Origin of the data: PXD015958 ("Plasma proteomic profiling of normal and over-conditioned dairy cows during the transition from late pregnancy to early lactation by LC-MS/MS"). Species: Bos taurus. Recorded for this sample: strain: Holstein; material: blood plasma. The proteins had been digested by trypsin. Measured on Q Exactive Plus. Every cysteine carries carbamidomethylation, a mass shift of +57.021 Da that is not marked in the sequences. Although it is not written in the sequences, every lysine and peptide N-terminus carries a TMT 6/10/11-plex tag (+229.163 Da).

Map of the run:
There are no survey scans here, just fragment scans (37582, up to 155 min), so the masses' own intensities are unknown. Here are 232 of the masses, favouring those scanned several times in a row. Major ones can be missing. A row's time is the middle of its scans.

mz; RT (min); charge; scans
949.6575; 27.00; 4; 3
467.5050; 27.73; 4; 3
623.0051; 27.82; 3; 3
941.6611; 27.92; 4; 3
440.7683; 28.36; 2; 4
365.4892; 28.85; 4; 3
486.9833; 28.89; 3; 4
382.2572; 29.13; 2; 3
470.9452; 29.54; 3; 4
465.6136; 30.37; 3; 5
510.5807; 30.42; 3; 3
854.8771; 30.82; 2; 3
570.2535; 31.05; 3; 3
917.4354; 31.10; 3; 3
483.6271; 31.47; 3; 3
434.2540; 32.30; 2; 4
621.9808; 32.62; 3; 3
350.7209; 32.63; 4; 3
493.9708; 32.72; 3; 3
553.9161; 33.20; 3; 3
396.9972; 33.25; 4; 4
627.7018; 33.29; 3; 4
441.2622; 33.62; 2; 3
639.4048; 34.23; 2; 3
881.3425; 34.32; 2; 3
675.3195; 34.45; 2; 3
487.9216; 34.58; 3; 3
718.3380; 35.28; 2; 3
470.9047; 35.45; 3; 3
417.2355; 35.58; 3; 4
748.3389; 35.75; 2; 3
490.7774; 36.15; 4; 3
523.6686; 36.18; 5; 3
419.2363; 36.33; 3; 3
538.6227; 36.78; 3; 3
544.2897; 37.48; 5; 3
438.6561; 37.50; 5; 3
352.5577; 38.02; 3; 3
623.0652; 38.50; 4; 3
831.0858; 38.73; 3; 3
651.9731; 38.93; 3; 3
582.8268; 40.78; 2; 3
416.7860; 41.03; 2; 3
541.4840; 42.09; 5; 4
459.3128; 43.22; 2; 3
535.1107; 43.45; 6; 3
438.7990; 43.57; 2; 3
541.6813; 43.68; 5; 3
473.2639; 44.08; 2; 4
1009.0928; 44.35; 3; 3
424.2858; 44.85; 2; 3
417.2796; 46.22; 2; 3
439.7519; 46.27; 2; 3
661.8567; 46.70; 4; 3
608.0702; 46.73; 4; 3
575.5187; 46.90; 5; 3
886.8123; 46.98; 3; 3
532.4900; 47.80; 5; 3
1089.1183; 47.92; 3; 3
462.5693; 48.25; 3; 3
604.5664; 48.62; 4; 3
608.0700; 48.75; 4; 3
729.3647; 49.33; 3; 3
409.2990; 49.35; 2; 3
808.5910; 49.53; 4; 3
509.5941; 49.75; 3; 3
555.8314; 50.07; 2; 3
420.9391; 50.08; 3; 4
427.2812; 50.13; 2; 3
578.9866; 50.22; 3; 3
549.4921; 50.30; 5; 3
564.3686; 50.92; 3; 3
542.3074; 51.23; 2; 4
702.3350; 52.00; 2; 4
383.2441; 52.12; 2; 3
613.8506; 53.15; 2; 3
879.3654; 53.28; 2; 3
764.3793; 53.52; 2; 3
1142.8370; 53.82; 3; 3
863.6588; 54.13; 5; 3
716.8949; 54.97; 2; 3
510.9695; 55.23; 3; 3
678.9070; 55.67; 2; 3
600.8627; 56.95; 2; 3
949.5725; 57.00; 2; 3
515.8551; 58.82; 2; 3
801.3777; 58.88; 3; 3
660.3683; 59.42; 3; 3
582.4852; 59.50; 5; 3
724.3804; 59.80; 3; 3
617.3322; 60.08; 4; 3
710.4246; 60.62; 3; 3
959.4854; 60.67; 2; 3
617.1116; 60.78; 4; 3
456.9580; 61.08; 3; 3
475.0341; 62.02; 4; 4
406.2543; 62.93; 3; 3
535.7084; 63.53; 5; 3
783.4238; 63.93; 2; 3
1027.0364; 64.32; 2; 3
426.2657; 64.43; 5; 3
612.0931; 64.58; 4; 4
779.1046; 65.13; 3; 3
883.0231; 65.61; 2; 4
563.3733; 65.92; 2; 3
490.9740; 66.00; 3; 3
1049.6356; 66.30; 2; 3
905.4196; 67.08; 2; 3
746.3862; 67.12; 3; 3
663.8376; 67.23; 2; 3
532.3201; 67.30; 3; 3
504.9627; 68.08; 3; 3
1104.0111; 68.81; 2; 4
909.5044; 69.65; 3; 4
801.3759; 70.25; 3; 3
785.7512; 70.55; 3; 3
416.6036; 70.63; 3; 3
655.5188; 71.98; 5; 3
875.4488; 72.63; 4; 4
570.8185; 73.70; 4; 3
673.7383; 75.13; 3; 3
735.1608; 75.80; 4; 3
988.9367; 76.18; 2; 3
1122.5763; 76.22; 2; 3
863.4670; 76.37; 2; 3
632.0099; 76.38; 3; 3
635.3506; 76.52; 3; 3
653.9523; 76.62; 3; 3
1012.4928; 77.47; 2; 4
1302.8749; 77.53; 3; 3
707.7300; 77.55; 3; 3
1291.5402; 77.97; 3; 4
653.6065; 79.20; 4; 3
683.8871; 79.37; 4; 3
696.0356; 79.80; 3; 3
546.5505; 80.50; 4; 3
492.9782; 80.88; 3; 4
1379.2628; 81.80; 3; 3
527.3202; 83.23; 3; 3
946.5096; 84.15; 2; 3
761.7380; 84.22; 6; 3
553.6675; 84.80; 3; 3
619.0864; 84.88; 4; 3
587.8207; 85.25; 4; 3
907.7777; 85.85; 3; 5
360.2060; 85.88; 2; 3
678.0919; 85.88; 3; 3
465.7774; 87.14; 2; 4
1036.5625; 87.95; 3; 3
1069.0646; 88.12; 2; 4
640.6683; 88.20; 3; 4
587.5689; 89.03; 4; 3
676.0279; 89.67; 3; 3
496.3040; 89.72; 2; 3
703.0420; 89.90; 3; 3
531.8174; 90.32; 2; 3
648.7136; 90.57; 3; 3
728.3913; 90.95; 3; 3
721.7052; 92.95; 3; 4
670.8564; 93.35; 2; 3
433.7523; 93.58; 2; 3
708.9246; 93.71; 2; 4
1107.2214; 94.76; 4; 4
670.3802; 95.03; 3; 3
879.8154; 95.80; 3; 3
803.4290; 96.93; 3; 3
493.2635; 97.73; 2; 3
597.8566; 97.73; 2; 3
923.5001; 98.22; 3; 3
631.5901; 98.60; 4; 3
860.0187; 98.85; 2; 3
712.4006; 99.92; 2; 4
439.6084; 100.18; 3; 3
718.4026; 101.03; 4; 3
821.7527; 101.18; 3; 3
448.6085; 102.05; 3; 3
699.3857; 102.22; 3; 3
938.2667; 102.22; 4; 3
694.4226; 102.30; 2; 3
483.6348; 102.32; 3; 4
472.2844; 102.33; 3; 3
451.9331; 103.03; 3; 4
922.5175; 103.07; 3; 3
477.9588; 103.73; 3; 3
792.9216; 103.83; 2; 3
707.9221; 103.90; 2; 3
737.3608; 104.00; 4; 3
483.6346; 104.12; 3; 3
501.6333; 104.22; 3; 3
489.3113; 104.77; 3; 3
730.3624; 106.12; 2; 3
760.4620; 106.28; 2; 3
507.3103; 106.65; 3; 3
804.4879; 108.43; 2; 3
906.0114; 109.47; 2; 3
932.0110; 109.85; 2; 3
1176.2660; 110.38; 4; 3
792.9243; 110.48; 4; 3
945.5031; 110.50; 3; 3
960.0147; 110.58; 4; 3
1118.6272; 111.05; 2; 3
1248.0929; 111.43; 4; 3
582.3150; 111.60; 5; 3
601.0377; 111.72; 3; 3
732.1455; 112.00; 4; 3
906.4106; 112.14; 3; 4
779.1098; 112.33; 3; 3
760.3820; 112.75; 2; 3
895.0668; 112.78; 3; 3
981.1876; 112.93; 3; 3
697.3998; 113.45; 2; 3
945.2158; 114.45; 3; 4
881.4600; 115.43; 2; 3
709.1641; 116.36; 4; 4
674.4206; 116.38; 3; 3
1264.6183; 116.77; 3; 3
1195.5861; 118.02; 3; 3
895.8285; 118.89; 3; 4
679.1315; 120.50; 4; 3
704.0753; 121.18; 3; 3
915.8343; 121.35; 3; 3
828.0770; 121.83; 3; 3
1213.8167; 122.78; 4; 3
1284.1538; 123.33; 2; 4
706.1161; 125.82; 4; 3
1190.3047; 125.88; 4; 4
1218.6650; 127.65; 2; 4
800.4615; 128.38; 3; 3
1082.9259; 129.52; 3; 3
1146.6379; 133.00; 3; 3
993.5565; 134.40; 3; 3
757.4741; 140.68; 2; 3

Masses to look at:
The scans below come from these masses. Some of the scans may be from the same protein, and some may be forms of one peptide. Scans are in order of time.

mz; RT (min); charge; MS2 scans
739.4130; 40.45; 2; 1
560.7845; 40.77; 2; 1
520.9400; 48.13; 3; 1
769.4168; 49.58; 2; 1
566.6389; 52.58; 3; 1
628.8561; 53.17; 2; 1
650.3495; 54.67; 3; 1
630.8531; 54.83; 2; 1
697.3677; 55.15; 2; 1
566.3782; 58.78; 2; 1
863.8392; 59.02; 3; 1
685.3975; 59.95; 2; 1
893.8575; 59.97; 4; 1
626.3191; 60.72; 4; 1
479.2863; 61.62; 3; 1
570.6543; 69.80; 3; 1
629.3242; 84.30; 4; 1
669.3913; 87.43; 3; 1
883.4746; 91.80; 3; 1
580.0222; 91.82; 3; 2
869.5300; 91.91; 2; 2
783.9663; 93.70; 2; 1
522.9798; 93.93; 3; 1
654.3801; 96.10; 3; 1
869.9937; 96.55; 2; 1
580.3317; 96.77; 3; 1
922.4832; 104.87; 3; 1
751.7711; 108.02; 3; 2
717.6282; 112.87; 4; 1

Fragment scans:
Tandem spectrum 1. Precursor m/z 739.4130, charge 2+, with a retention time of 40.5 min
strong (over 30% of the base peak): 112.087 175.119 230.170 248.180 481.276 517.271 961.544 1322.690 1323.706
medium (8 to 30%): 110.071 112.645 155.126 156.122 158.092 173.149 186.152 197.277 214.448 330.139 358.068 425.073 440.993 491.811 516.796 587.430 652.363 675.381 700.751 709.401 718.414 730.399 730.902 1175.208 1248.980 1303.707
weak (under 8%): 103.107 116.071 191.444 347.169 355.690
Marked peaks: 175.119 -> y1+ | 347.169 -> y3+ | 517.271 -> y5+ | 587.430 -> b1+ | 961.544 -> b4+ | 481.276 -> b4++ | 516.796 -> b5++ | 1303.707 -> b8+ | 652.363 -> b8++ | 158.092 -> y1-NH3+ | 330.139 -> y3-NH3+ | 730.399 -> precursor-H2O++ | 730.902 -> precursor-NH3++ | 112.087 -> Imm-R-NH3 | 230.170 -> intact tag
Candidates:
1. KCVDAVGDR (confidence 0.95)
From: Complement component C9 (C9, Q3MHN2)

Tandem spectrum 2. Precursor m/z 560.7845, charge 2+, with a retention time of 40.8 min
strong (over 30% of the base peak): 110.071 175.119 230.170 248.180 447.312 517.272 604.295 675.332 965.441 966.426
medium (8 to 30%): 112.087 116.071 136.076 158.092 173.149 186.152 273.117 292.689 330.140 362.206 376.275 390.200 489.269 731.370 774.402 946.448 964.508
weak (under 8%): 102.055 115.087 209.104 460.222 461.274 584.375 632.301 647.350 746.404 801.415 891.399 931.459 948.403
Against scan 1, the neutral mass is about 357.26 Da lighter. Recurring here: that scan's y1+ and y5+. Moved by the same mass: scan 1's b4+ to 604.295 (b3+ here), b8+ to 946.448 (b7+ here).
Marked peaks: 175.119 -> y1+ | 517.272 -> y5+ | 632.301 -> y6+ | 731.370 -> y7+ | 390.200 -> b1+ | 489.269 -> b2+ | 604.295 -> b3+ | 675.332 -> b4+ | 774.402 -> b5+ | 946.448 -> b7+ | 158.092 -> y1-NH3+ | 273.117 -> y2-NH3+ | 330.140 -> y3-NH3+ | 362.206 -> a1+ | 461.274 -> a2+ | 746.404 -> a5+ | 112.087 -> Imm-R-NH3 | 230.170 -> intact tag
Candidates:
1. CVDAVGDR (confidence 0.99)
From: Complement component C9 (C9, Q3MHN2)

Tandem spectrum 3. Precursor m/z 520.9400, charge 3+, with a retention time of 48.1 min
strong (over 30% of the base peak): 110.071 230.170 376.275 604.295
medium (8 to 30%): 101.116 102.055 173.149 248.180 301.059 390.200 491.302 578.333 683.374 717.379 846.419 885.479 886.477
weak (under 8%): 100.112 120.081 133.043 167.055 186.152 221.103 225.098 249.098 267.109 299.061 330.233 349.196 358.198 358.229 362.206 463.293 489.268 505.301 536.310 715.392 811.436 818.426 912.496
Marked peaks: 376.275 -> y1+ | 491.302 -> y2+ | 578.333 -> y3+ | 715.392 -> y4+ | 358.198 -> y4++ | 390.200 -> b1+ | 489.268 -> b2+ | 604.295 -> b3+ | 717.379 -> b4+ | 846.419 -> b5+ | 349.196 -> y4-H2O++ | 362.206 -> a1+ | 818.426 -> a5+ | 225.098 -> internal HS | 249.098 -> internal EH-H2O | 267.109 -> internal EH | 102.055 -> Imm-E | 110.071 -> Imm-H | 133.043 -> Imm-C(cam) | 230.170 -> intact tag
Candidates:
1. CVDLEHSDK (confidence 0.99)
From: Complement component C9 (C9, Q3MHN2)

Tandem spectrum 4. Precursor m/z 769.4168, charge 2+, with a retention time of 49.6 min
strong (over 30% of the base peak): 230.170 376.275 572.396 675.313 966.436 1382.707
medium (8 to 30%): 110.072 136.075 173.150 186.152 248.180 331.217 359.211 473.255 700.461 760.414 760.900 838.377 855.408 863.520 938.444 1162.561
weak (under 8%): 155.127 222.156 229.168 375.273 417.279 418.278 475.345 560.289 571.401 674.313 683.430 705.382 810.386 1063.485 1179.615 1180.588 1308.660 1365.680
Marked peaks: 376.275 -> y1+ | 475.345 -> y2+ | 572.396 -> y3+ | 700.461 -> y4+ | 863.520 -> y5+ | 1179.615 -> y8+ | 359.211 -> b1+ | 473.255 -> b2+ | 560.289 -> b3+ | 675.313 -> b4+ | 838.377 -> b5+ | 966.436 -> b6+ | 1063.485 -> b7+ | 1162.561 -> b8+ | 683.430 -> y4-NH3+ | 331.217 -> a1+ | 810.386 -> a5+ | 938.444 -> a6+ | 760.414 -> precursor-H2O++ | 760.900 -> precursor-NH3++ | 136.075 -> Imm-Y | 230.170 -> intact tag
Candidates:
1. ENSDYQPVK (confidence 0.99)
From: Complement C5 (C5, F1MY85)

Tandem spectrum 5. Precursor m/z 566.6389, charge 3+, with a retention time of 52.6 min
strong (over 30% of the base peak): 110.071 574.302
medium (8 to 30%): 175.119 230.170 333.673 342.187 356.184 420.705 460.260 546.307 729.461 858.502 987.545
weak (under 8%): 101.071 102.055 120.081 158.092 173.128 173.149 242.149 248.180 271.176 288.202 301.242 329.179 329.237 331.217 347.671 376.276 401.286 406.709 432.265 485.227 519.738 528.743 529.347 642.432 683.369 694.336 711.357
Marked peaks: 175.119 -> y1+ | 288.202 -> y2+ | 401.286 -> y3+ | 529.347 -> y4+ | 642.432 -> y5+ | 729.461 -> y6+ | 858.502 -> y7+ | 987.545 -> y8+ | 331.217 -> b1+ | 460.260 -> b2+ | 574.302 -> b3+ | 711.357 -> b4+ | 356.184 -> b4++ | 420.705 -> b5++ | 485.227 -> b6++ | 528.743 -> b7++ | 158.092 -> y1-NH3+ | 271.176 -> y2-NH3+ | 694.336 -> b4-NH3+ | 347.671 -> b4-NH3++ | 519.738 -> b7-H2O++ | 432.265 -> a2+ | 546.307 -> a3+ | 683.369 -> a4+ | 242.149 -> internal IQ | 329.179 -> internal SIQ | 101.071 -> Imm-Q | 102.055 -> Imm-E | 110.071 -> Imm-H | 230.170 -> intact tag
Candidates:
1. TENHEESIQILR (confidence 0.99)
From: Complement component C9 (C9, Q3MHN2)

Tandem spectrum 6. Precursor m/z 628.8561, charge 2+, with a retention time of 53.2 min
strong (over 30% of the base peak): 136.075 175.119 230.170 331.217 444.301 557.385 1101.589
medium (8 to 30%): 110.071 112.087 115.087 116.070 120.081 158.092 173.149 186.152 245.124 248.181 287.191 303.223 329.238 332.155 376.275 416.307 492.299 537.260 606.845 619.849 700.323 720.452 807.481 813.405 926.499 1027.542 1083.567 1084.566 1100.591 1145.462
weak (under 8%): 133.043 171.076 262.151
Marked peaks: 175.119 -> y1+ | 262.151 -> y2+ | 537.260 -> y5+ | 700.323 -> y6+ | 813.405 -> y7+ | 926.499 -> y8+ | 331.217 -> b1+ | 444.301 -> b2+ | 557.385 -> b3+ | 720.452 -> b4+ | 807.481 -> b5+ | 158.092 -> y1-NH3+ | 245.124 -> y2-NH3+ | 303.223 -> a1+ | 416.307 -> a2+ | 619.849 -> precursor-H2O++ | 112.087 -> Imm-R-NH3 | 136.075 -> Imm-Y | 230.170 -> intact tag
Candidates:
1. TLIYSSTSR (confidence 0.75)

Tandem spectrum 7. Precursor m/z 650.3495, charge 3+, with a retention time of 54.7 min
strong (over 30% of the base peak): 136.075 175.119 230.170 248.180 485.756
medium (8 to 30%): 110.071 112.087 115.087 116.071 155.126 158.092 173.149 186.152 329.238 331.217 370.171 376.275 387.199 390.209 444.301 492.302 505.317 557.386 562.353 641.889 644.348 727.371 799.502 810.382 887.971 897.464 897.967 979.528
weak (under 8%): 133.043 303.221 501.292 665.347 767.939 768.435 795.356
Marked peaks: 175.119 -> y1+ | 387.199 -> y3+ | 727.371 -> y7+ | 485.756 -> y9++ | 331.217 -> b1+ | 444.301 -> b2+ | 557.386 -> b3+ | 979.528 -> b7+ | 158.092 -> y1-NH3+ | 370.171 -> y3-NH3+ | 303.221 -> a1+ | 644.348 -> precursor-H2O+++ | 112.087 -> Imm-R-NH3 | 136.075 -> Imm-Y | 230.170 -> intact tag
Candidates:
1. TIIYGDSSRPSGVPDR (confidence 0.90)
From: Ig lamda chain variable region (A0A6B9SBR3)

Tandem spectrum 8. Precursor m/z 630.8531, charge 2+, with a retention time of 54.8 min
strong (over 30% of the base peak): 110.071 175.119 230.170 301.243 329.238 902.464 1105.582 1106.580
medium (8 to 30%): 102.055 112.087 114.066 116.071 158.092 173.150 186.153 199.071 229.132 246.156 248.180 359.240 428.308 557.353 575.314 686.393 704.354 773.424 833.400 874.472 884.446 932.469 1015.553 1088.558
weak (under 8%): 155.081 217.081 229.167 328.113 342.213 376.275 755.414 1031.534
Marked peaks: 175.119 -> y1+ | 246.156 -> y2+ | 359.240 -> y3+ | 575.314 -> y5+ | 704.354 -> y6+ | 833.400 -> y7+ | 932.469 -> y8+ | 329.238 -> b1+ | 428.308 -> b2+ | 557.353 -> b3+ | 686.393 -> b4+ | 773.424 -> b5+ | 902.464 -> b6+ | 1015.553 -> b7+ | 158.092 -> y1-NH3+ | 229.132 -> y2-NH3+ | 342.213 -> y3-NH3+ | 755.414 -> b5-H2O+ | 301.243 -> a1+ | 874.472 -> a6+ | 199.071 -> internal ES-H2O | 217.081 -> internal ES | 102.055 -> Imm-E | 112.087 -> Imm-R-NH3 | 230.170 -> intact tag
Candidates:
1. VVEESELAR (confidence 0.99)
From: Complement component C9 (C9, Q3MHN2)

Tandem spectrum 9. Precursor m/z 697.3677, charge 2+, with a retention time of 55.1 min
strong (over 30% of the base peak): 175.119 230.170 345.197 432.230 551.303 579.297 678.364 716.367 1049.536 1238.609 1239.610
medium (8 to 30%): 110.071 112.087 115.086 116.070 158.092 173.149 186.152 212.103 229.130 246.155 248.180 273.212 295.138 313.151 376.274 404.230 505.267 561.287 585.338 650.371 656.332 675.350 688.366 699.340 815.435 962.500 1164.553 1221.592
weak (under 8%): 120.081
Marked peaks: 175.119 -> y1+ | 246.155 -> y2+ | 505.267 -> y5+ | 716.367 -> y7+ | 815.435 -> y8+ | 962.500 -> y9+ | 1049.536 -> y10+ | 345.197 -> b1+ | 432.230 -> b2+ | 579.297 -> b3+ | 678.364 -> b4+ | 158.092 -> y1-NH3+ | 229.130 -> y2-NH3+ | 699.340 -> y7-NH3+ | 561.287 -> b3-H2O+ | 551.303 -> a3+ | 650.371 -> a4+ | 688.366 -> precursor-H2O++ | 212.103 -> internal PN | 295.138 -> internal PNT-H2O | 313.151 -> internal PNT | 112.087 -> Imm-R-NH3 | 120.081 -> Imm-F | 230.170 -> intact tag
Candidates:
1. DSFVPNTGTAR (confidence 0.99)
From: Complement C5 (C5, F1MY85)

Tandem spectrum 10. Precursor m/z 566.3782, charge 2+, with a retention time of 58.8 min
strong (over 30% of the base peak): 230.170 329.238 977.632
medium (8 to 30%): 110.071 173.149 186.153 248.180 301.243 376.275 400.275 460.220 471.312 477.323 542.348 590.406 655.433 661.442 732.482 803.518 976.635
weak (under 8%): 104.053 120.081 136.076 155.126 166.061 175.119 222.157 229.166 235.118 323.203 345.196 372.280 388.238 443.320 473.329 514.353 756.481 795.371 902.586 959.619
Marked peaks: 376.275 -> y1+ | 477.323 -> y2+ | 590.406 -> y3+ | 661.442 -> y4+ | 732.482 -> y5+ | 803.518 -> y6+ | 329.238 -> b1+ | 400.275 -> b2+ | 471.312 -> b3+ | 542.348 -> b4+ | 655.433 -> b5+ | 756.481 -> b6+ | 301.243 -> a1+ | 372.280 -> a2+ | 443.320 -> a3+ | 514.353 -> a4+ | 230.170 -> intact tag
Candidates:
1. VAAALTK (confidence 0.99)
From: Hemoglobin subunit alpha (HBA, P01966) (or a close relative)

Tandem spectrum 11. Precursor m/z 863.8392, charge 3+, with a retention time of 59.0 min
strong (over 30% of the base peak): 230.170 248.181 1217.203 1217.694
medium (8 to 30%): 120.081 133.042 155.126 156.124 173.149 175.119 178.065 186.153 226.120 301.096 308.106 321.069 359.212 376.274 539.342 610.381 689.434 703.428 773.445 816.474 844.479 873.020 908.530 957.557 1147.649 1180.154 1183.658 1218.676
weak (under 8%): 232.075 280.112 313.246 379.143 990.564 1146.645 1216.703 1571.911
Marked peaks: 376.274 -> y1+ | 539.342 -> y2+ | 610.381 -> y3+ | 773.445 -> y4+ | 844.479 -> y5+ | 957.557 -> y6+ | 1183.658 -> y8+ | 703.428 -> b6++ | 816.474 -> b8++ | 873.020 -> b9++ | 908.530 -> b10++ | 133.042 -> Imm-C(cam) | 230.170 -> intact tag
Candidates:
1. KETACKPEIAYAYK with an M+1 precursor (confidence 0.99)
From: Complement C5 (C5, F1MY85)

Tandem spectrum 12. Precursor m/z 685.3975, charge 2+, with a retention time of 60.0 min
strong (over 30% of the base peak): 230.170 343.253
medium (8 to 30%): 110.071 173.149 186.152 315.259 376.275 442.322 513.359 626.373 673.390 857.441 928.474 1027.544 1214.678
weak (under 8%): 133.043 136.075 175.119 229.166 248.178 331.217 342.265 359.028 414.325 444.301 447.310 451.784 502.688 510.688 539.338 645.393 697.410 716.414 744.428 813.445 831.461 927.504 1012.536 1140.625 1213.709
Marked peaks: 376.275 -> y1+ | 539.338 -> y2+ | 626.373 -> y3+ | 697.410 -> y4+ | 857.441 -> y5+ | 928.474 -> y6+ | 1027.544 -> y7+ | 343.253 -> b1+ | 442.322 -> b2+ | 513.359 -> b3+ | 673.390 -> b4+ | 744.428 -> b5+ | 831.461 -> b6+ | 813.445 -> b6-H2O+ | 315.259 -> a1+ | 414.325 -> a2+ | 645.393 -> a4+ | 133.043 -> Imm-C(cam) | 136.075 -> Imm-Y | 230.170 -> intact tag
Candidates:
1. IVACASYK (confidence 0.99)
From: Complement C5 (C5, F1MY85)

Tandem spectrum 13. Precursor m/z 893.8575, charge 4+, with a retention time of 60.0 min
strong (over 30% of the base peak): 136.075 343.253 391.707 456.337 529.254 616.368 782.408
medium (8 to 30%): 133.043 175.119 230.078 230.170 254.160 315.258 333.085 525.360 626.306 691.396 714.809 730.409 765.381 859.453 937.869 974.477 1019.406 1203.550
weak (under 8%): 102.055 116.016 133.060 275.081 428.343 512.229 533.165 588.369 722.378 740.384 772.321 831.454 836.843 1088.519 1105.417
Marked peaks: 175.119 -> y1+ | 529.254 -> y4+ | 782.408 -> y6+ | 391.707 -> y6++ | 714.809 -> y11++ | 772.321 -> y12++ | 836.843 -> y13++ | 937.869 -> y15++ | 1019.406 -> y16++ | 1105.417 -> y18++ | 343.253 -> b1+ | 456.337 -> b2+ | 616.368 -> b3+ | 730.409 -> b4+ | 859.453 -> b5+ | 974.477 -> b6+ | 1088.519 -> b7+ | 1203.550 -> b8+ | 512.229 -> y4-NH3+ | 765.381 -> y6-NH3+ | 315.258 -> a1+ | 428.343 -> a2+ | 588.369 -> a3+ | 831.454 -> a5+ | 230.078 -> internal DN | 254.160 -> internal PR | 275.081 -> internal CN | 333.085 -> internal DCG | 533.165 -> internal CEQD | 102.055 -> Imm-E | 133.043 -> Imm-C(cam) | 136.075 -> Imm-Y | 230.170 -> intact tag
Candidates:
1. LLCNEDNDCGDYSDEDNCEQDPRPPCR (confidence 0.99)
From: Complement component C9 (C9, Q3MHN2)

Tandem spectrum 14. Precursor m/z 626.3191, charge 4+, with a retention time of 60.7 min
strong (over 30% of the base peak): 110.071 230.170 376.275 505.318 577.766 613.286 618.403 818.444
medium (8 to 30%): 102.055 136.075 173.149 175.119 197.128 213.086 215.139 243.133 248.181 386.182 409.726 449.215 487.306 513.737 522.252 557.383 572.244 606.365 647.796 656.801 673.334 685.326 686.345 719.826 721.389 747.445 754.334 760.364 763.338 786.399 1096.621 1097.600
Marked peaks: 376.275 -> y1+ | 505.318 -> y2+ | 618.403 -> y3+ | 747.445 -> y4+ | 673.334 -> b5+ | 760.364 -> b6+ | 449.215 -> b7++ | 513.737 -> b8++ | 577.766 -> b9++ | 613.286 -> b10++ | 656.801 -> b11++ | 487.306 -> y2-H2O+ | 647.796 -> b11-H2O++ | 719.826 -> b13-H2O++ | 763.338 -> b14-H2O++ | 215.139 -> internal LE-CO | 243.133 -> internal LE | 102.055 -> Imm-E | 110.071 -> Imm-H | 230.170 -> intact tag
Candidates:
1. AEAGDSHEQASGSSVLELEK (confidence 0.90)
From: Protein HP-25 homolog 1 (Q2KIX7)

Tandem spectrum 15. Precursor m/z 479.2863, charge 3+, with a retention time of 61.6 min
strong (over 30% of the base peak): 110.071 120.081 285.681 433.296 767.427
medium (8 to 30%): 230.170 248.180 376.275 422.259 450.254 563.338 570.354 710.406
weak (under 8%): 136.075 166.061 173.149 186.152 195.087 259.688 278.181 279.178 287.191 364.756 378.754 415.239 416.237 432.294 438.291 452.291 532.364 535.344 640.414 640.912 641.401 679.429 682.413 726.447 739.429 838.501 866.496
Marked peaks: 376.275 -> y1+ | 433.296 -> y2+ | 570.354 -> y3+ | 285.681 -> y3++ | 726.447 -> y5+ | 287.191 -> b1+ | 450.254 -> b2+ | 563.338 -> b3+ | 710.406 -> b4+ | 767.427 -> b5+ | 866.496 -> b6+ | 422.259 -> a2+ | 535.344 -> a3+ | 682.413 -> a4+ | 739.429 -> a5+ | 838.501 -> a6+ | 195.087 -> internal HG | 110.071 -> Imm-H | 120.081 -> Imm-F | 136.075 -> Imm-Y | 230.170 -> intact tag
Candidates:
1. GYIFGVHGK (confidence 0.99)
From: Pentraxin family member (CRP, C4T8B4)

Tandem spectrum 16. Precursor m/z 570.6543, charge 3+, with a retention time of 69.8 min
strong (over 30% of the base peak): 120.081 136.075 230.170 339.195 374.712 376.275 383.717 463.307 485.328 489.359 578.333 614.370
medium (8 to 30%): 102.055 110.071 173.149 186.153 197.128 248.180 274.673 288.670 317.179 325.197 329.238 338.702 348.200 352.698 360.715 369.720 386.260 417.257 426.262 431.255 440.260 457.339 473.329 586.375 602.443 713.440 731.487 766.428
Marked peaks: 376.275 -> y1+ | 463.307 -> y2+ | 578.333 -> y3+ | 329.238 -> b1+ | 386.260 -> b2+ | 485.328 -> b3+ | 614.370 -> b4+ | 713.440 -> b5+ | 586.375 -> a4+ | 102.055 -> Imm-E | 120.081 -> Imm-F | 230.170 -> intact tag
Candidates:
1. VGVEVTGNFDSK (confidence 0.99)
From: Complement component C9 (C9, Q3MHN2)

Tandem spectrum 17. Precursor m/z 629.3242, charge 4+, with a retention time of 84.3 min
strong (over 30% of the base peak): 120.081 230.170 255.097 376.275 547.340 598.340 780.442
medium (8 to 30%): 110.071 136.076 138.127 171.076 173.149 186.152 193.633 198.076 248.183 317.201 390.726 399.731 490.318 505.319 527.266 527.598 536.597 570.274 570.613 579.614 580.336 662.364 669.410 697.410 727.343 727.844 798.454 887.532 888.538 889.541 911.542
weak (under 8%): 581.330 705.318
Marked peaks: nothing assigned
Candidates: no peptide assigned

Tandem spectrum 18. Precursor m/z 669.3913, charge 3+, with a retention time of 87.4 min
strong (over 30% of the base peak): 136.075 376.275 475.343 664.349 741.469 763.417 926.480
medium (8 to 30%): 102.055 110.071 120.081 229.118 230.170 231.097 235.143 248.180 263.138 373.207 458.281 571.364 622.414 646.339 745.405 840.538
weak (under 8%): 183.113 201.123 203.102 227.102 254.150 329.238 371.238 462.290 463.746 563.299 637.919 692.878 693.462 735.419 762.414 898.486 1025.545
Marked peaks: 376.275 -> y1+ | 475.343 -> y2+ | 622.414 -> y3+ | 329.238 -> b1+ | 458.281 -> b2+ | 571.364 -> b3+ | 741.469 -> b5+ | 840.538 -> b6+ | 102.055 -> Imm-E | 120.081 -> Imm-F | 230.170 -> intact tag
Candidates:
1. VEIVAVTEENAFVK (confidence 0.99)
From: Complement C5 (C5, F1MY85)

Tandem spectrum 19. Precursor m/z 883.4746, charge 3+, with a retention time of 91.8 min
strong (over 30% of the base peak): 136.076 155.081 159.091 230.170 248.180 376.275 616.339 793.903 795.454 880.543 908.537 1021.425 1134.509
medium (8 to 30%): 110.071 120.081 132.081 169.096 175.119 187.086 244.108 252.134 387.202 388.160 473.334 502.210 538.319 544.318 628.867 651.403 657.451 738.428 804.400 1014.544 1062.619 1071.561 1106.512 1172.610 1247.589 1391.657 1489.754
Marked peaks: 175.119 -> y1+ | 616.339 -> y6+ | 804.400 -> y8+ | 1014.544 -> y10+ | 1071.561 -> y11+ | 1172.610 -> y12+ | 1489.754 -> y15+ | 793.903 -> y16++ | 538.319 -> b4+ | 651.403 -> b5+ | 738.428 -> b6+ | 795.454 -> b7+ | 908.537 -> b8+ | 1062.619 -> b10+ | 880.543 -> a8+ | 252.134 -> internal PPG | 136.076 -> Imm-Y | 230.170 -> intact tag
Candidates:
1. GPPGLSGLPGPPGYTGPIGMP[Oxidation]GLTGR (confidence 0.98)
From: Protein HP-25 homolog 1 (Q2KIX7)

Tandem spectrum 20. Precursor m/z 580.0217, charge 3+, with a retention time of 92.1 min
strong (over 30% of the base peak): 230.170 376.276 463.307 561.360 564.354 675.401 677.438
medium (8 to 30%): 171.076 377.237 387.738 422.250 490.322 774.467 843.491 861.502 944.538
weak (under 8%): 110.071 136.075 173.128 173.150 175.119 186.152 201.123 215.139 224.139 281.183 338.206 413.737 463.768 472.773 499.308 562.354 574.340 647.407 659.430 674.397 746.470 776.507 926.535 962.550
Marked peaks: 376.276 -> y1+ | 463.307 -> y2+ | 564.354 -> y3+ | 677.438 -> y4+ | 776.507 -> y5+ | 377.237 -> b1+ | 490.322 -> b2+ | 561.360 -> b3+ | 675.401 -> b4+ | 774.467 -> b5+ | 861.502 -> b6+ | 962.550 -> b7+ | 659.430 -> y4-H2O+ | 843.491 -> b6-H2O+ | 944.538 -> b7-H2O+ | 647.407 -> a4+ | 746.470 -> a5+ | 574.340 -> precursor-NH3+++ | 173.128 -> internal TV-CO | 201.123 -> internal TV | 215.139 -> internal LT | 230.170 -> intact tag
Candidates:
1. FLANVSTVLTSK (confidence 0.99)
From: Hemoglobin subunit alpha (HBA, P01966) (or a close relative)

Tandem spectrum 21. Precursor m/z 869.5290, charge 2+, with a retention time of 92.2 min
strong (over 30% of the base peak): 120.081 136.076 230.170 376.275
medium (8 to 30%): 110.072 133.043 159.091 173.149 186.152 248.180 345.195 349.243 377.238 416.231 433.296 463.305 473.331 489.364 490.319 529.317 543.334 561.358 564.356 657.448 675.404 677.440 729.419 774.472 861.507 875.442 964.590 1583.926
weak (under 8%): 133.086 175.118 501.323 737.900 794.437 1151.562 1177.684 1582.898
Same neutral mass as scan 20, at another charge and at about the same time. Recurring here: scan 20's b3+, b4+, b5+, b6+, y1+, y2+, y3+ and y4+.
Marked peaks: 376.275 -> y1+ | 463.305 -> y2+ | 564.356 -> y3+ | 677.440 -> y4+ | 964.590 -> y7+ | 1177.684 -> y9+ | 377.238 -> b1+ | 490.319 -> b2+ | 561.358 -> b3+ | 675.404 -> b4+ | 774.472 -> b5+ | 861.507 -> b6+ | 349.243 -> a1+ | 120.081 -> Imm-F | 230.170 -> intact tag
Candidates:
1. FLANVSTVLTSK (confidence 0.99)
From: Hemoglobin subunit alpha (HBA, P01966) (or a close relative)

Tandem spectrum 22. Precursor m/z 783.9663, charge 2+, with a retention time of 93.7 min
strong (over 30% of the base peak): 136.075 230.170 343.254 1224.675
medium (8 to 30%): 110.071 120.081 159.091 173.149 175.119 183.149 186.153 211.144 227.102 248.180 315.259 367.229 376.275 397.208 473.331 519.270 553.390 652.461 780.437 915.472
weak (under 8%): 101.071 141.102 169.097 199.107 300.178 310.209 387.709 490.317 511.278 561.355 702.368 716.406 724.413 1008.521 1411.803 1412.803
Marked peaks: 175.119 -> y1+ | 519.270 -> y4+ | 915.472 -> y8+ | 1224.675 -> y11+ | 343.254 -> b1+ | 553.390 -> b3+ | 652.461 -> b4+ | 315.259 -> a1+ | 397.208 -> internal PALD | 230.170 -> intact tag
Candidates:
1. LPLVPALDACLR (confidence 0.90)
From: Sex hormone-binding globulin (SHBG, F6PWN7)

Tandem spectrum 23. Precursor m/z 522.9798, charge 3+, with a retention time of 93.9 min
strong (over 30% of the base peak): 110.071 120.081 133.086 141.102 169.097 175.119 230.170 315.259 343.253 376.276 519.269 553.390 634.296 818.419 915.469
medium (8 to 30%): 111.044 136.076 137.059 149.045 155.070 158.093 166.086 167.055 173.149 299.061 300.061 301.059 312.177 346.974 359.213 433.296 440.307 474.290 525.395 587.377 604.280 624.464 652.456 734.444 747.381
The same neutral mass as scan 22, in a different charge state and at about the same time. Shared peaks include that scan's b1+, b3+, b4+, y1+, y4+ and y8+.
Marked peaks: 175.119 -> y1+ | 519.269 -> y4+ | 634.296 -> y5+ | 747.381 -> y6+ | 818.419 -> y7+ | 915.469 -> y8+ | 343.253 -> b1+ | 440.307 -> b2+ | 553.390 -> b3+ | 652.456 -> b4+ | 158.093 -> y1-NH3+ | 315.259 -> a1+ | 525.395 -> a3+ | 624.464 -> a4+ | 141.102 -> internal PA-CO | 169.097 -> internal PA | 230.170 -> intact tag
Candidates:
1. LPLVPALDACLR (confidence 0.99)
From: Sex hormone-binding globulin (SHBG, F6PWN7)

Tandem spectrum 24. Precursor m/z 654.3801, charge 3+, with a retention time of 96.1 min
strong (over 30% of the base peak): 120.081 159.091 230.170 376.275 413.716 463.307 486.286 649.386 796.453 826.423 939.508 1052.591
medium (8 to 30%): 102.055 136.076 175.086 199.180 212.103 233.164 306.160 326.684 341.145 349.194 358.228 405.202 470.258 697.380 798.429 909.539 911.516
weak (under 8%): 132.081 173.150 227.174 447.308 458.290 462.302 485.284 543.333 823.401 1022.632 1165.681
Marked peaks: 376.275 -> y1+ | 463.307 -> y2+ | 649.386 -> y3+ | 796.453 -> y4+ | 909.539 -> y5+ | 358.228 -> b1+ | 486.286 -> b2+ | 697.380 -> b4+ | 826.423 -> b5+ | 939.508 -> b6+ | 1052.591 -> b7+ | 1165.681 -> b8+ | 458.290 -> a2+ | 798.429 -> a5+ | 911.516 -> a6+ | 199.180 -> internal IL-CO | 212.103 -> internal PN | 227.174 -> internal IL | 341.145 -> internal PNE | 470.258 -> internal NEIL | 102.055 -> Imm-E | 120.081 -> Imm-F | 159.091 -> Imm-W | 230.170 -> intact tag
Candidates:
1. QQPNEILIFWSK (confidence 0.99)
From: Pentraxin family member (CRP, C4T8B4)

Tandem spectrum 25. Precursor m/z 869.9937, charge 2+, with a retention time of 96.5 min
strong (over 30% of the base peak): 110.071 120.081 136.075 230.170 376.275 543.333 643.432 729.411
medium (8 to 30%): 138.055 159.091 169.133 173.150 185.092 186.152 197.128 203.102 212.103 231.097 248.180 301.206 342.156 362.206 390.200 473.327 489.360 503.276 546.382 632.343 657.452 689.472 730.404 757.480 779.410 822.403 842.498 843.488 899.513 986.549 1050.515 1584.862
Marked peaks: 376.275 -> y1+ | 489.360 -> y2+ | 689.472 -> y4+ | 390.200 -> b1+ | 503.276 -> b2+ | 822.403 -> b5+ | 1050.515 -> b7+ | 362.206 -> a1+ | 120.081 -> Imm-F | 230.170 -> intact tag
Candidates:
1. CLGFDLDLSLK (confidence 0.99)
From: Complement component C9 (C9, Q3MHN2)

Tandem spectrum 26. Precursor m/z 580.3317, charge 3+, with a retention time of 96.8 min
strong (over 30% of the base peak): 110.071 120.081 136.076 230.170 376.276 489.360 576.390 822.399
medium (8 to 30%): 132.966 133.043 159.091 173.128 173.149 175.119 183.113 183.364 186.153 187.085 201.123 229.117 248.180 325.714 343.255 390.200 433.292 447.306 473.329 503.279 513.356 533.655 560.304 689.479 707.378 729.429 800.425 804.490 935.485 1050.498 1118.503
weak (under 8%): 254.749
The same neutral mass as scan 25, at another charge and at about the same time. Shared peaks include that scan's b1+, b2+, b5+, b7+, y1+, y2+ and y4+.
Marked peaks: 376.276 -> y1+ | 489.360 -> y2+ | 576.390 -> y3+ | 689.479 -> y4+ | 804.490 -> y5+ | 390.200 -> b1+ | 503.279 -> b2+ | 560.304 -> b3+ | 707.378 -> b4+ | 822.399 -> b5+ | 935.485 -> b6+ | 1050.498 -> b7+ | 173.128 -> internal LS-CO | 183.113 -> internal LS-H2O | 201.123 -> internal LS | 229.117 -> internal DL | 120.081 -> Imm-F | 133.043 -> Imm-C(cam) | 230.170 -> intact tag
Candidates:
1. CLGFDLDLSLK (confidence 0.99)
From: Complement component C9 (C9, Q3MHN2)

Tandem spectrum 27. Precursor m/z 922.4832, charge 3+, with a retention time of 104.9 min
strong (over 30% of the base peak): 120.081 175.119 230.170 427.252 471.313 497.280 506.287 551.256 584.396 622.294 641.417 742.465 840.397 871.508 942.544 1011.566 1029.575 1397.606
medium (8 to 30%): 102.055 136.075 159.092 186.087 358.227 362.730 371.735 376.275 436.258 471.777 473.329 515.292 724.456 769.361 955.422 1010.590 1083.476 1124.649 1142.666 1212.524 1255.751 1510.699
Marked peaks: 175.119 -> y1+ | 551.256 -> y5+ | 622.294 -> y6+ | 769.361 -> y7+ | 840.397 -> y8+ | 955.422 -> y9+ | 1083.476 -> y10+ | 1212.524 -> y11+ | 1397.606 -> y13+ | 1510.699 -> y14+ | 358.227 -> b2+ | 471.313 -> b3+ | 584.396 -> b4+ | 641.417 -> b5+ | 742.465 -> b6+ | 871.508 -> b7+ | 942.544 -> b8+ | 1029.575 -> b9+ | 1142.666 -> b10+ | 1255.751 -> b11+ | 724.456 -> b6-H2O+ | 1011.566 -> b9-H2O+ | 1124.649 -> b10-H2O+ | 186.087 -> internal GQ | 102.055 -> Imm-E | 120.081 -> Imm-F | 230.170 -> intact tag
Candidates:
1. GAILGTEASIILGQEQDAFAGGFDR (confidence 0.99)
From: Pentraxin family member (CRP, C4T8B4)

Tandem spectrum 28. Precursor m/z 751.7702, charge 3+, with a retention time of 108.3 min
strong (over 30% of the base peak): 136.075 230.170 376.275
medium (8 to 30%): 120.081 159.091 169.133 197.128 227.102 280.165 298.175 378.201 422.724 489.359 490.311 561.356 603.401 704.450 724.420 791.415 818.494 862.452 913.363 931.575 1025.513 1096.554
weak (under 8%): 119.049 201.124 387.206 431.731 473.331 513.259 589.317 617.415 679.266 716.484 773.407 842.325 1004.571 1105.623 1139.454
Marked peaks: 376.275 -> y1+ | 489.359 -> y2+ | 603.401 -> y3+ | 716.484 -> y4+ | 931.575 -> y6+ | 589.317 -> b3+ | 791.415 -> b5+ | 862.452 -> b6+ | 1025.513 -> b7+ | 1096.554 -> b8+ | 773.407 -> b5-H2O+ | 136.075 -> Imm-Y | 230.170 -> intact tag
Candidates:
1. MVETTAYALLTNLNLK (confidence 0.99)
From: Complement C5 (C5, F1MY85)

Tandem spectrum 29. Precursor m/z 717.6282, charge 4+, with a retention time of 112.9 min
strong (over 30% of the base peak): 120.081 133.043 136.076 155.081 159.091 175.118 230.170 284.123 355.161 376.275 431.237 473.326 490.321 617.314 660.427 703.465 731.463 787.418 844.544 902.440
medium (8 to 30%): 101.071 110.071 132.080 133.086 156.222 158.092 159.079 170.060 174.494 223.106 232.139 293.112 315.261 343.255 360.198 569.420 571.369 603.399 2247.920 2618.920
Marked peaks: 175.118 -> y1+ | 232.139 -> y2+ | 360.198 -> y3+ | 431.237 -> y4+ | 617.314 -> y5+ | 787.418 -> y7+ | 902.440 -> y8+ | 343.255 -> b1+ | 490.321 -> b2+ | 603.399 -> b3+ | 660.427 -> b4+ | 731.463 -> b5+ | 844.544 -> b6+ | 158.092 -> y1-NH3+ | 315.261 -> a1+ | 703.465 -> a5+ | 155.081 -> internal PG | 284.123 -> internal PGE | 355.161 -> internal PGEA | 101.071 -> Imm-Q | 120.081 -> Imm-F | 133.043 -> Imm-C(cam) | 159.091 -> Imm-W | 230.170 -> intact tag
Candidates:
1. LFLGALPGEATSASFCLDGLWAQGR with an M+1 precursor (confidence 0.99)
From: Sex hormone-binding globulin (SHBG, F6PWN7)

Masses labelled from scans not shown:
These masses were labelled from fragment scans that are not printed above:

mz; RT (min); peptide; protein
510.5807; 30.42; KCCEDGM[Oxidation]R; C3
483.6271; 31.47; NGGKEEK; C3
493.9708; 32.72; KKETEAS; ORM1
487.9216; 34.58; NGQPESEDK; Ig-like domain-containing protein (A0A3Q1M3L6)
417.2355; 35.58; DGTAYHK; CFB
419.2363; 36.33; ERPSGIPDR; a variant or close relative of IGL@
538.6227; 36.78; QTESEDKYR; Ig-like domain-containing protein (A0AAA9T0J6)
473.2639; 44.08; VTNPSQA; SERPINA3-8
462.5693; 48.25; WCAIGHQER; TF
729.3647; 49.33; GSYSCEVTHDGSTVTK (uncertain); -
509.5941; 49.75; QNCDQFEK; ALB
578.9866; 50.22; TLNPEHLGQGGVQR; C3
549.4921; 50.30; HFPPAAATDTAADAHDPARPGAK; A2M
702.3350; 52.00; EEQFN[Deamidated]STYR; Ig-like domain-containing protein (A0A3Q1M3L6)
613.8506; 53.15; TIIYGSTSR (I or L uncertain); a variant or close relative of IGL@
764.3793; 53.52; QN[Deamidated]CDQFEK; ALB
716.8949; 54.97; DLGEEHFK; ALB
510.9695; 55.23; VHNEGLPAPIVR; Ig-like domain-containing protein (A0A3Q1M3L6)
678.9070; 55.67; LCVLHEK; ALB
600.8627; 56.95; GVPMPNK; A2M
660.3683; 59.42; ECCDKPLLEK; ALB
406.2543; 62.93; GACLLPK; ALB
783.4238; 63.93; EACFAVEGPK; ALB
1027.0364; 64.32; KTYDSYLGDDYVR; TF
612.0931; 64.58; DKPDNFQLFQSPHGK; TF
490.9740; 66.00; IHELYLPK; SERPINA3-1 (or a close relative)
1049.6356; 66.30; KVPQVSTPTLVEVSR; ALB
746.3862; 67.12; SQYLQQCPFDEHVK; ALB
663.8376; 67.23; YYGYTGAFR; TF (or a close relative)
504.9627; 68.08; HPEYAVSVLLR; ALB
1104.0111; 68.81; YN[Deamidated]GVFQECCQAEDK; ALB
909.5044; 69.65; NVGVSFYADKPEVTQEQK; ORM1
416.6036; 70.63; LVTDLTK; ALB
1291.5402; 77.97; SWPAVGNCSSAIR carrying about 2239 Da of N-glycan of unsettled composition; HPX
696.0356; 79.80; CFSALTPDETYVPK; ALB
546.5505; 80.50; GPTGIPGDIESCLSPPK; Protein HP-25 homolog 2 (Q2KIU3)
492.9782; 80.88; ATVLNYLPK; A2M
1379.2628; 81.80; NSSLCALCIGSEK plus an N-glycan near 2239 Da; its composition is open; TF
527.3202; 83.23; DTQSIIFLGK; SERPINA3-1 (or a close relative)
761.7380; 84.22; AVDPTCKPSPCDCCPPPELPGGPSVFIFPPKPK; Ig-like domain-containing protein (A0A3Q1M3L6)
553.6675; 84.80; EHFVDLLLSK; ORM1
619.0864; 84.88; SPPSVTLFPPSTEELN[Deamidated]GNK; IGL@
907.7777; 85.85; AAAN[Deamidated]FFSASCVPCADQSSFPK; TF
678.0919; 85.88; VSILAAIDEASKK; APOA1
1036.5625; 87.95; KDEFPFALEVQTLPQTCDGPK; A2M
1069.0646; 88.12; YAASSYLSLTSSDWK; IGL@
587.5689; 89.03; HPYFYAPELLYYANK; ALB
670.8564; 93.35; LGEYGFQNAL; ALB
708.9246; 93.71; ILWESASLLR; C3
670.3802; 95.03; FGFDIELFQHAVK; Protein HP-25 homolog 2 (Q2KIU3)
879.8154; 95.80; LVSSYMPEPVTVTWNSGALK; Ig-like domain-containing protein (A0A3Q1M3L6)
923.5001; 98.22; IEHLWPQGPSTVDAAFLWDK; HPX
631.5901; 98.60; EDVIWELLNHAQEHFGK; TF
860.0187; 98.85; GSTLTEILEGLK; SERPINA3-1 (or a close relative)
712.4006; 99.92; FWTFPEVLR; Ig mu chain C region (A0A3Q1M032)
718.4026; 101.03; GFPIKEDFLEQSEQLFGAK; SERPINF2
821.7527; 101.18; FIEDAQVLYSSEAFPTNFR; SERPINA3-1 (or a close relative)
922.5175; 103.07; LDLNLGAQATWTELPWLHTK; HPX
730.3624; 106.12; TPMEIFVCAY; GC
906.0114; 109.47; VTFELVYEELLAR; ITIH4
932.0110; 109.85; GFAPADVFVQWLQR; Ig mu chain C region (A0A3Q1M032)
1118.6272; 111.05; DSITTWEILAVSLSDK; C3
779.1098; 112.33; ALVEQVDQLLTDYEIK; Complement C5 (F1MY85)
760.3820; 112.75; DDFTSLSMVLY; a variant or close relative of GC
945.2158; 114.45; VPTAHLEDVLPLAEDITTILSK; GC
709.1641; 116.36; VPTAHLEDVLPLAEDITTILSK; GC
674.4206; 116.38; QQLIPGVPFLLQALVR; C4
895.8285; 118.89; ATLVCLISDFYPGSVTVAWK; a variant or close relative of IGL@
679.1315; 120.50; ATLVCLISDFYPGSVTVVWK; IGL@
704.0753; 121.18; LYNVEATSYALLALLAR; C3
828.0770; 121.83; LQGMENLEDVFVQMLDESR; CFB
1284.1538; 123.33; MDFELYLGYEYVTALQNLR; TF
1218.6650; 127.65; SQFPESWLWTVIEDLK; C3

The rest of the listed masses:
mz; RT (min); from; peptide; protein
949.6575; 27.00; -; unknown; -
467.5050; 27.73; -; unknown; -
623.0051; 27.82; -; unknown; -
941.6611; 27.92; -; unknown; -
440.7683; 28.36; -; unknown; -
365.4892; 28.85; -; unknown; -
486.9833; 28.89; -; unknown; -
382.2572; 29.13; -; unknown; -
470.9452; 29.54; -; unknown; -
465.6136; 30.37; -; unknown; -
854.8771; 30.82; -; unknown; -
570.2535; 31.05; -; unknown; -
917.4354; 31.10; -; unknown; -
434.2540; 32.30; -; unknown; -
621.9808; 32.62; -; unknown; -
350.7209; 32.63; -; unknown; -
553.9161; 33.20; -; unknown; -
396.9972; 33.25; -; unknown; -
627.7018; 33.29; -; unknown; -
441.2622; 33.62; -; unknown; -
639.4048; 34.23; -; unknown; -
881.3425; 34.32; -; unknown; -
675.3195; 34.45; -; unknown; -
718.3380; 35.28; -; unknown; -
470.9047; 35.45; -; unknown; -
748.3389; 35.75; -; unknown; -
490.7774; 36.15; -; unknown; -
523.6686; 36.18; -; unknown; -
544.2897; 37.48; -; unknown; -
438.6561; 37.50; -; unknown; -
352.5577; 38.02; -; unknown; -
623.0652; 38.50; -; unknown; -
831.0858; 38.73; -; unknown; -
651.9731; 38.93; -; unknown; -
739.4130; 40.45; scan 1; KCVDAVGDR; C9
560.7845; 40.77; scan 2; CVDAVGDR; C9
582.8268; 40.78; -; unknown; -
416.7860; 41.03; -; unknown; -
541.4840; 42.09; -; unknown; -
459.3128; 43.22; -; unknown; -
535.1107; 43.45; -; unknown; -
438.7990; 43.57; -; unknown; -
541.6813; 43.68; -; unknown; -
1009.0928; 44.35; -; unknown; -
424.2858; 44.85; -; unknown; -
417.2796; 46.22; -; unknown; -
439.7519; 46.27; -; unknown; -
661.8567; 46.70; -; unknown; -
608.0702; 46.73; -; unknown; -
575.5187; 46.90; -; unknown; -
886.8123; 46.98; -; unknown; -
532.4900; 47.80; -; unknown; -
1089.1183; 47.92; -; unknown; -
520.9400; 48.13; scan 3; CVDLEHSDK; C9
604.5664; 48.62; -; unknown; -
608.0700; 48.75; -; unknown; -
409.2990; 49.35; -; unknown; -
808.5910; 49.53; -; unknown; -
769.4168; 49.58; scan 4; ENSDYQPVK; Complement C5 (F1MY85)
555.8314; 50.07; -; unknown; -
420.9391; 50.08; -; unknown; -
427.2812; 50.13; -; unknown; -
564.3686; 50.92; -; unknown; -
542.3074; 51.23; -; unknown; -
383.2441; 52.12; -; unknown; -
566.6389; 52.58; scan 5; TENHEESIQILR; C9
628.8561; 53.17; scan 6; TLIYSSTSR (uncertain); -
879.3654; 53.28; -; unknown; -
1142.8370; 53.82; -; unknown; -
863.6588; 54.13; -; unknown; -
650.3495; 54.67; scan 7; TIIYGDSSRPSGVPDR; Ig lamda chain variable region (A0A6B9SBR3)
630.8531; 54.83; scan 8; VVEESELAR; C9
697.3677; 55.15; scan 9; DSFVPNTGTAR; Complement C5 (F1MY85)
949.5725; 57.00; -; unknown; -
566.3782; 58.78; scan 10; VAAALTK; HBA (or a close relative)
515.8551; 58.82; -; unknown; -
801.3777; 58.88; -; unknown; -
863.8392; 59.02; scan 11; KETACKPEIAYAYK with an M+1 precursor; Complement C5 (F1MY85)
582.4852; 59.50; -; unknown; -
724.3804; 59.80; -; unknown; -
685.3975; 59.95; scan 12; IVACASYK; Complement C5 (F1MY85)
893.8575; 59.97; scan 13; LLCNEDNDCGDYSDEDNCEQDPRPPCR; C9
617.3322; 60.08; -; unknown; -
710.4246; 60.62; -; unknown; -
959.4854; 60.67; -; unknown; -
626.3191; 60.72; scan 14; AEAGDSHEQASGSSVLELEK; Protein HP-25 homolog 1 (Q2KIX7)
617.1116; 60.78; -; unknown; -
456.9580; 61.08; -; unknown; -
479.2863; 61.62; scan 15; GYIFGVHGK; CRP
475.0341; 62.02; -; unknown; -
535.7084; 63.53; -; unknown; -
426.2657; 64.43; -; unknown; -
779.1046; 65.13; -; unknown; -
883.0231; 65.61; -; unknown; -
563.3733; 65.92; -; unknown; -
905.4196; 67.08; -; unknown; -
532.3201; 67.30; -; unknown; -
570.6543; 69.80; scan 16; VGVEVTGNFDSK; C9
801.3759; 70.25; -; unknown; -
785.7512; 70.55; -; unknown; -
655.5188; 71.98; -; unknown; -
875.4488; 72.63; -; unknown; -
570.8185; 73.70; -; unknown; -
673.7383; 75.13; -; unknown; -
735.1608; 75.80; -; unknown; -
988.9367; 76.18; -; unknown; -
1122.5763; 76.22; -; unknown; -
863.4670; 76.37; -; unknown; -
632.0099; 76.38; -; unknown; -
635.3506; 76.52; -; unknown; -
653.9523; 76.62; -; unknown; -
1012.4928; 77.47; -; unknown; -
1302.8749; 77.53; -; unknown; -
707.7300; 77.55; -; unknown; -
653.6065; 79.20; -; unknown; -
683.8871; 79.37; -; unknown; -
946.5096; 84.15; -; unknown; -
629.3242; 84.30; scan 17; unknown; -
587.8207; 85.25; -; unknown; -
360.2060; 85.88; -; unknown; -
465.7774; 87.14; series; likely an ethoxylated polymer, in a series 44.026 Da apart in neutral mass; -
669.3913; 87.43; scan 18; VEIVAVTEENAFVK; Complement C5 (F1MY85)
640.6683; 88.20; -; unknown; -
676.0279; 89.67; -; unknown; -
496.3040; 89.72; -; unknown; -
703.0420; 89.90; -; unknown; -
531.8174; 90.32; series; likely an ethoxylated polymer, in a series 44.026 Da apart in neutral mass; -
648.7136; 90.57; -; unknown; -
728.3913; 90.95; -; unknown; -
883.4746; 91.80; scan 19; GPPGLSGLPGPPGYTGPIGMP[Oxidation]GLTGR; Protein HP-25 homolog 1 (Q2KIX7)
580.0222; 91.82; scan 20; FLANVSTVLTSK; HBA (or a close relative)
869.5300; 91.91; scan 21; FLANVSTVLTSK; HBA (or a close relative)
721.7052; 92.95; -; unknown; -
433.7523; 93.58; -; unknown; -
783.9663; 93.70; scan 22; LPLVPALDACLR; SHBG
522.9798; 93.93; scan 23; LPLVPALDACLR; SHBG
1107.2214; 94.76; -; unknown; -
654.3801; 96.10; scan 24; QQPNEILIFWSK; CRP
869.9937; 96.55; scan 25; CLGFDLDLSLK; C9
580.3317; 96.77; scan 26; CLGFDLDLSLK; C9
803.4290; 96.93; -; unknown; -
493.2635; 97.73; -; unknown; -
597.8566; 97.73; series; likely an ethoxylated polymer, in a series 44.026 Da apart in neutral mass; -
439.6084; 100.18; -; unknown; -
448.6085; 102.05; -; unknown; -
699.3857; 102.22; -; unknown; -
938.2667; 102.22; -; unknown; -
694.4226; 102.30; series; likely an ethoxylated polymer, in a series 44.026 Da apart in neutral mass; -
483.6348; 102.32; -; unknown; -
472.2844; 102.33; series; likely an ethoxylated polymer, in a series 44.026 Da apart in neutral mass; -
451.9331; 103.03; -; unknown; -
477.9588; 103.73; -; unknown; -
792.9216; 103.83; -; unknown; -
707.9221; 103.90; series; likely an ethoxylated polymer, in a series 44.026 Da apart in neutral mass; -
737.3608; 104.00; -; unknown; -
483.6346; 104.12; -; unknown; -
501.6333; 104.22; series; likely an ethoxylated polymer, in a series 44.026 Da apart in neutral mass; -
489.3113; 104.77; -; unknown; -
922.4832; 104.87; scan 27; GAILGTEASIILGQEQDAFAGGFDR; CRP
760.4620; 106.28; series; likely an ethoxylated polymer, in a series 44.026 Da apart in neutral mass; -
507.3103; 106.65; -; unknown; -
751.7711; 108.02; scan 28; MVETTAYALLTNLNLK; Complement C5 (F1MY85)
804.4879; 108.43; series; likely an ethoxylated polymer, in a series 44.026 Da apart in neutral mass; -
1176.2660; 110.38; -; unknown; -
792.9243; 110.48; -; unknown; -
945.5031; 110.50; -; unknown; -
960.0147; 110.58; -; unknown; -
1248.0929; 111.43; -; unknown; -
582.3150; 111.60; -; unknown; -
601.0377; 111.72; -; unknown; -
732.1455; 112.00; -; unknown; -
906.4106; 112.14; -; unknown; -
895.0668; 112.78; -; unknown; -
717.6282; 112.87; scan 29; LFLGALPGEATSASFCLDGLWAQGR with an M+1 precursor; SHBG
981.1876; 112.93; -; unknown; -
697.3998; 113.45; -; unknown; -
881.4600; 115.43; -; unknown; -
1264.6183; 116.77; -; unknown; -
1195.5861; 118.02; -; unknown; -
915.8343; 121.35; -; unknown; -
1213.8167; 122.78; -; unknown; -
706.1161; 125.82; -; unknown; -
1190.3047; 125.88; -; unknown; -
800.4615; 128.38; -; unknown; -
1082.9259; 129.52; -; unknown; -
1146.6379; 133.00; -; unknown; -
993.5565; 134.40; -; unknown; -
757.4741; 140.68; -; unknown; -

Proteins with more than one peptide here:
- Scans 1, 2, 3, 5, 8, 13, 16, 25 and 26: 8 peptides of Complement component C9 (C9, Q3MHN2). These scans cover residues 75-83, 115-141, 144-152, 212-223, 252-260 and 385-407 of its 548 residues.
- Scans 4, 9, 11, 12, 18 and 28: 6 peptides of Complement C5 (C5, F1MY85). These scans cover residues 1120-1128, 1236-1262, 1400-1407 and 1547-1574 of its 1677 residues.
- Scans 10, 20 and 21: 2 peptides of Hemoglobin subunit alpha (HBA, P01966). These scans cover residues 63-69 and 129-140 of its 142 residues.
- Scans 14 and 19: 2 peptides of Protein HP-25 homolog 1 (Q2KIX7). These scans cover residues 46-71 and 161-180 of its 212 residues.
- Scans 15, 24 and 27: 3 peptides of Pentraxin family member (CRP, C4T8B4). These scans cover residues 77-88, 91-99 and 143-167 of its 224 residues.
- Scans 22, 23 and 29: 2 peptides of Sex hormone-binding globulin (SHBG, F6PWN7). These scans cover residues 207-218 and 370-394 of its 425 residues.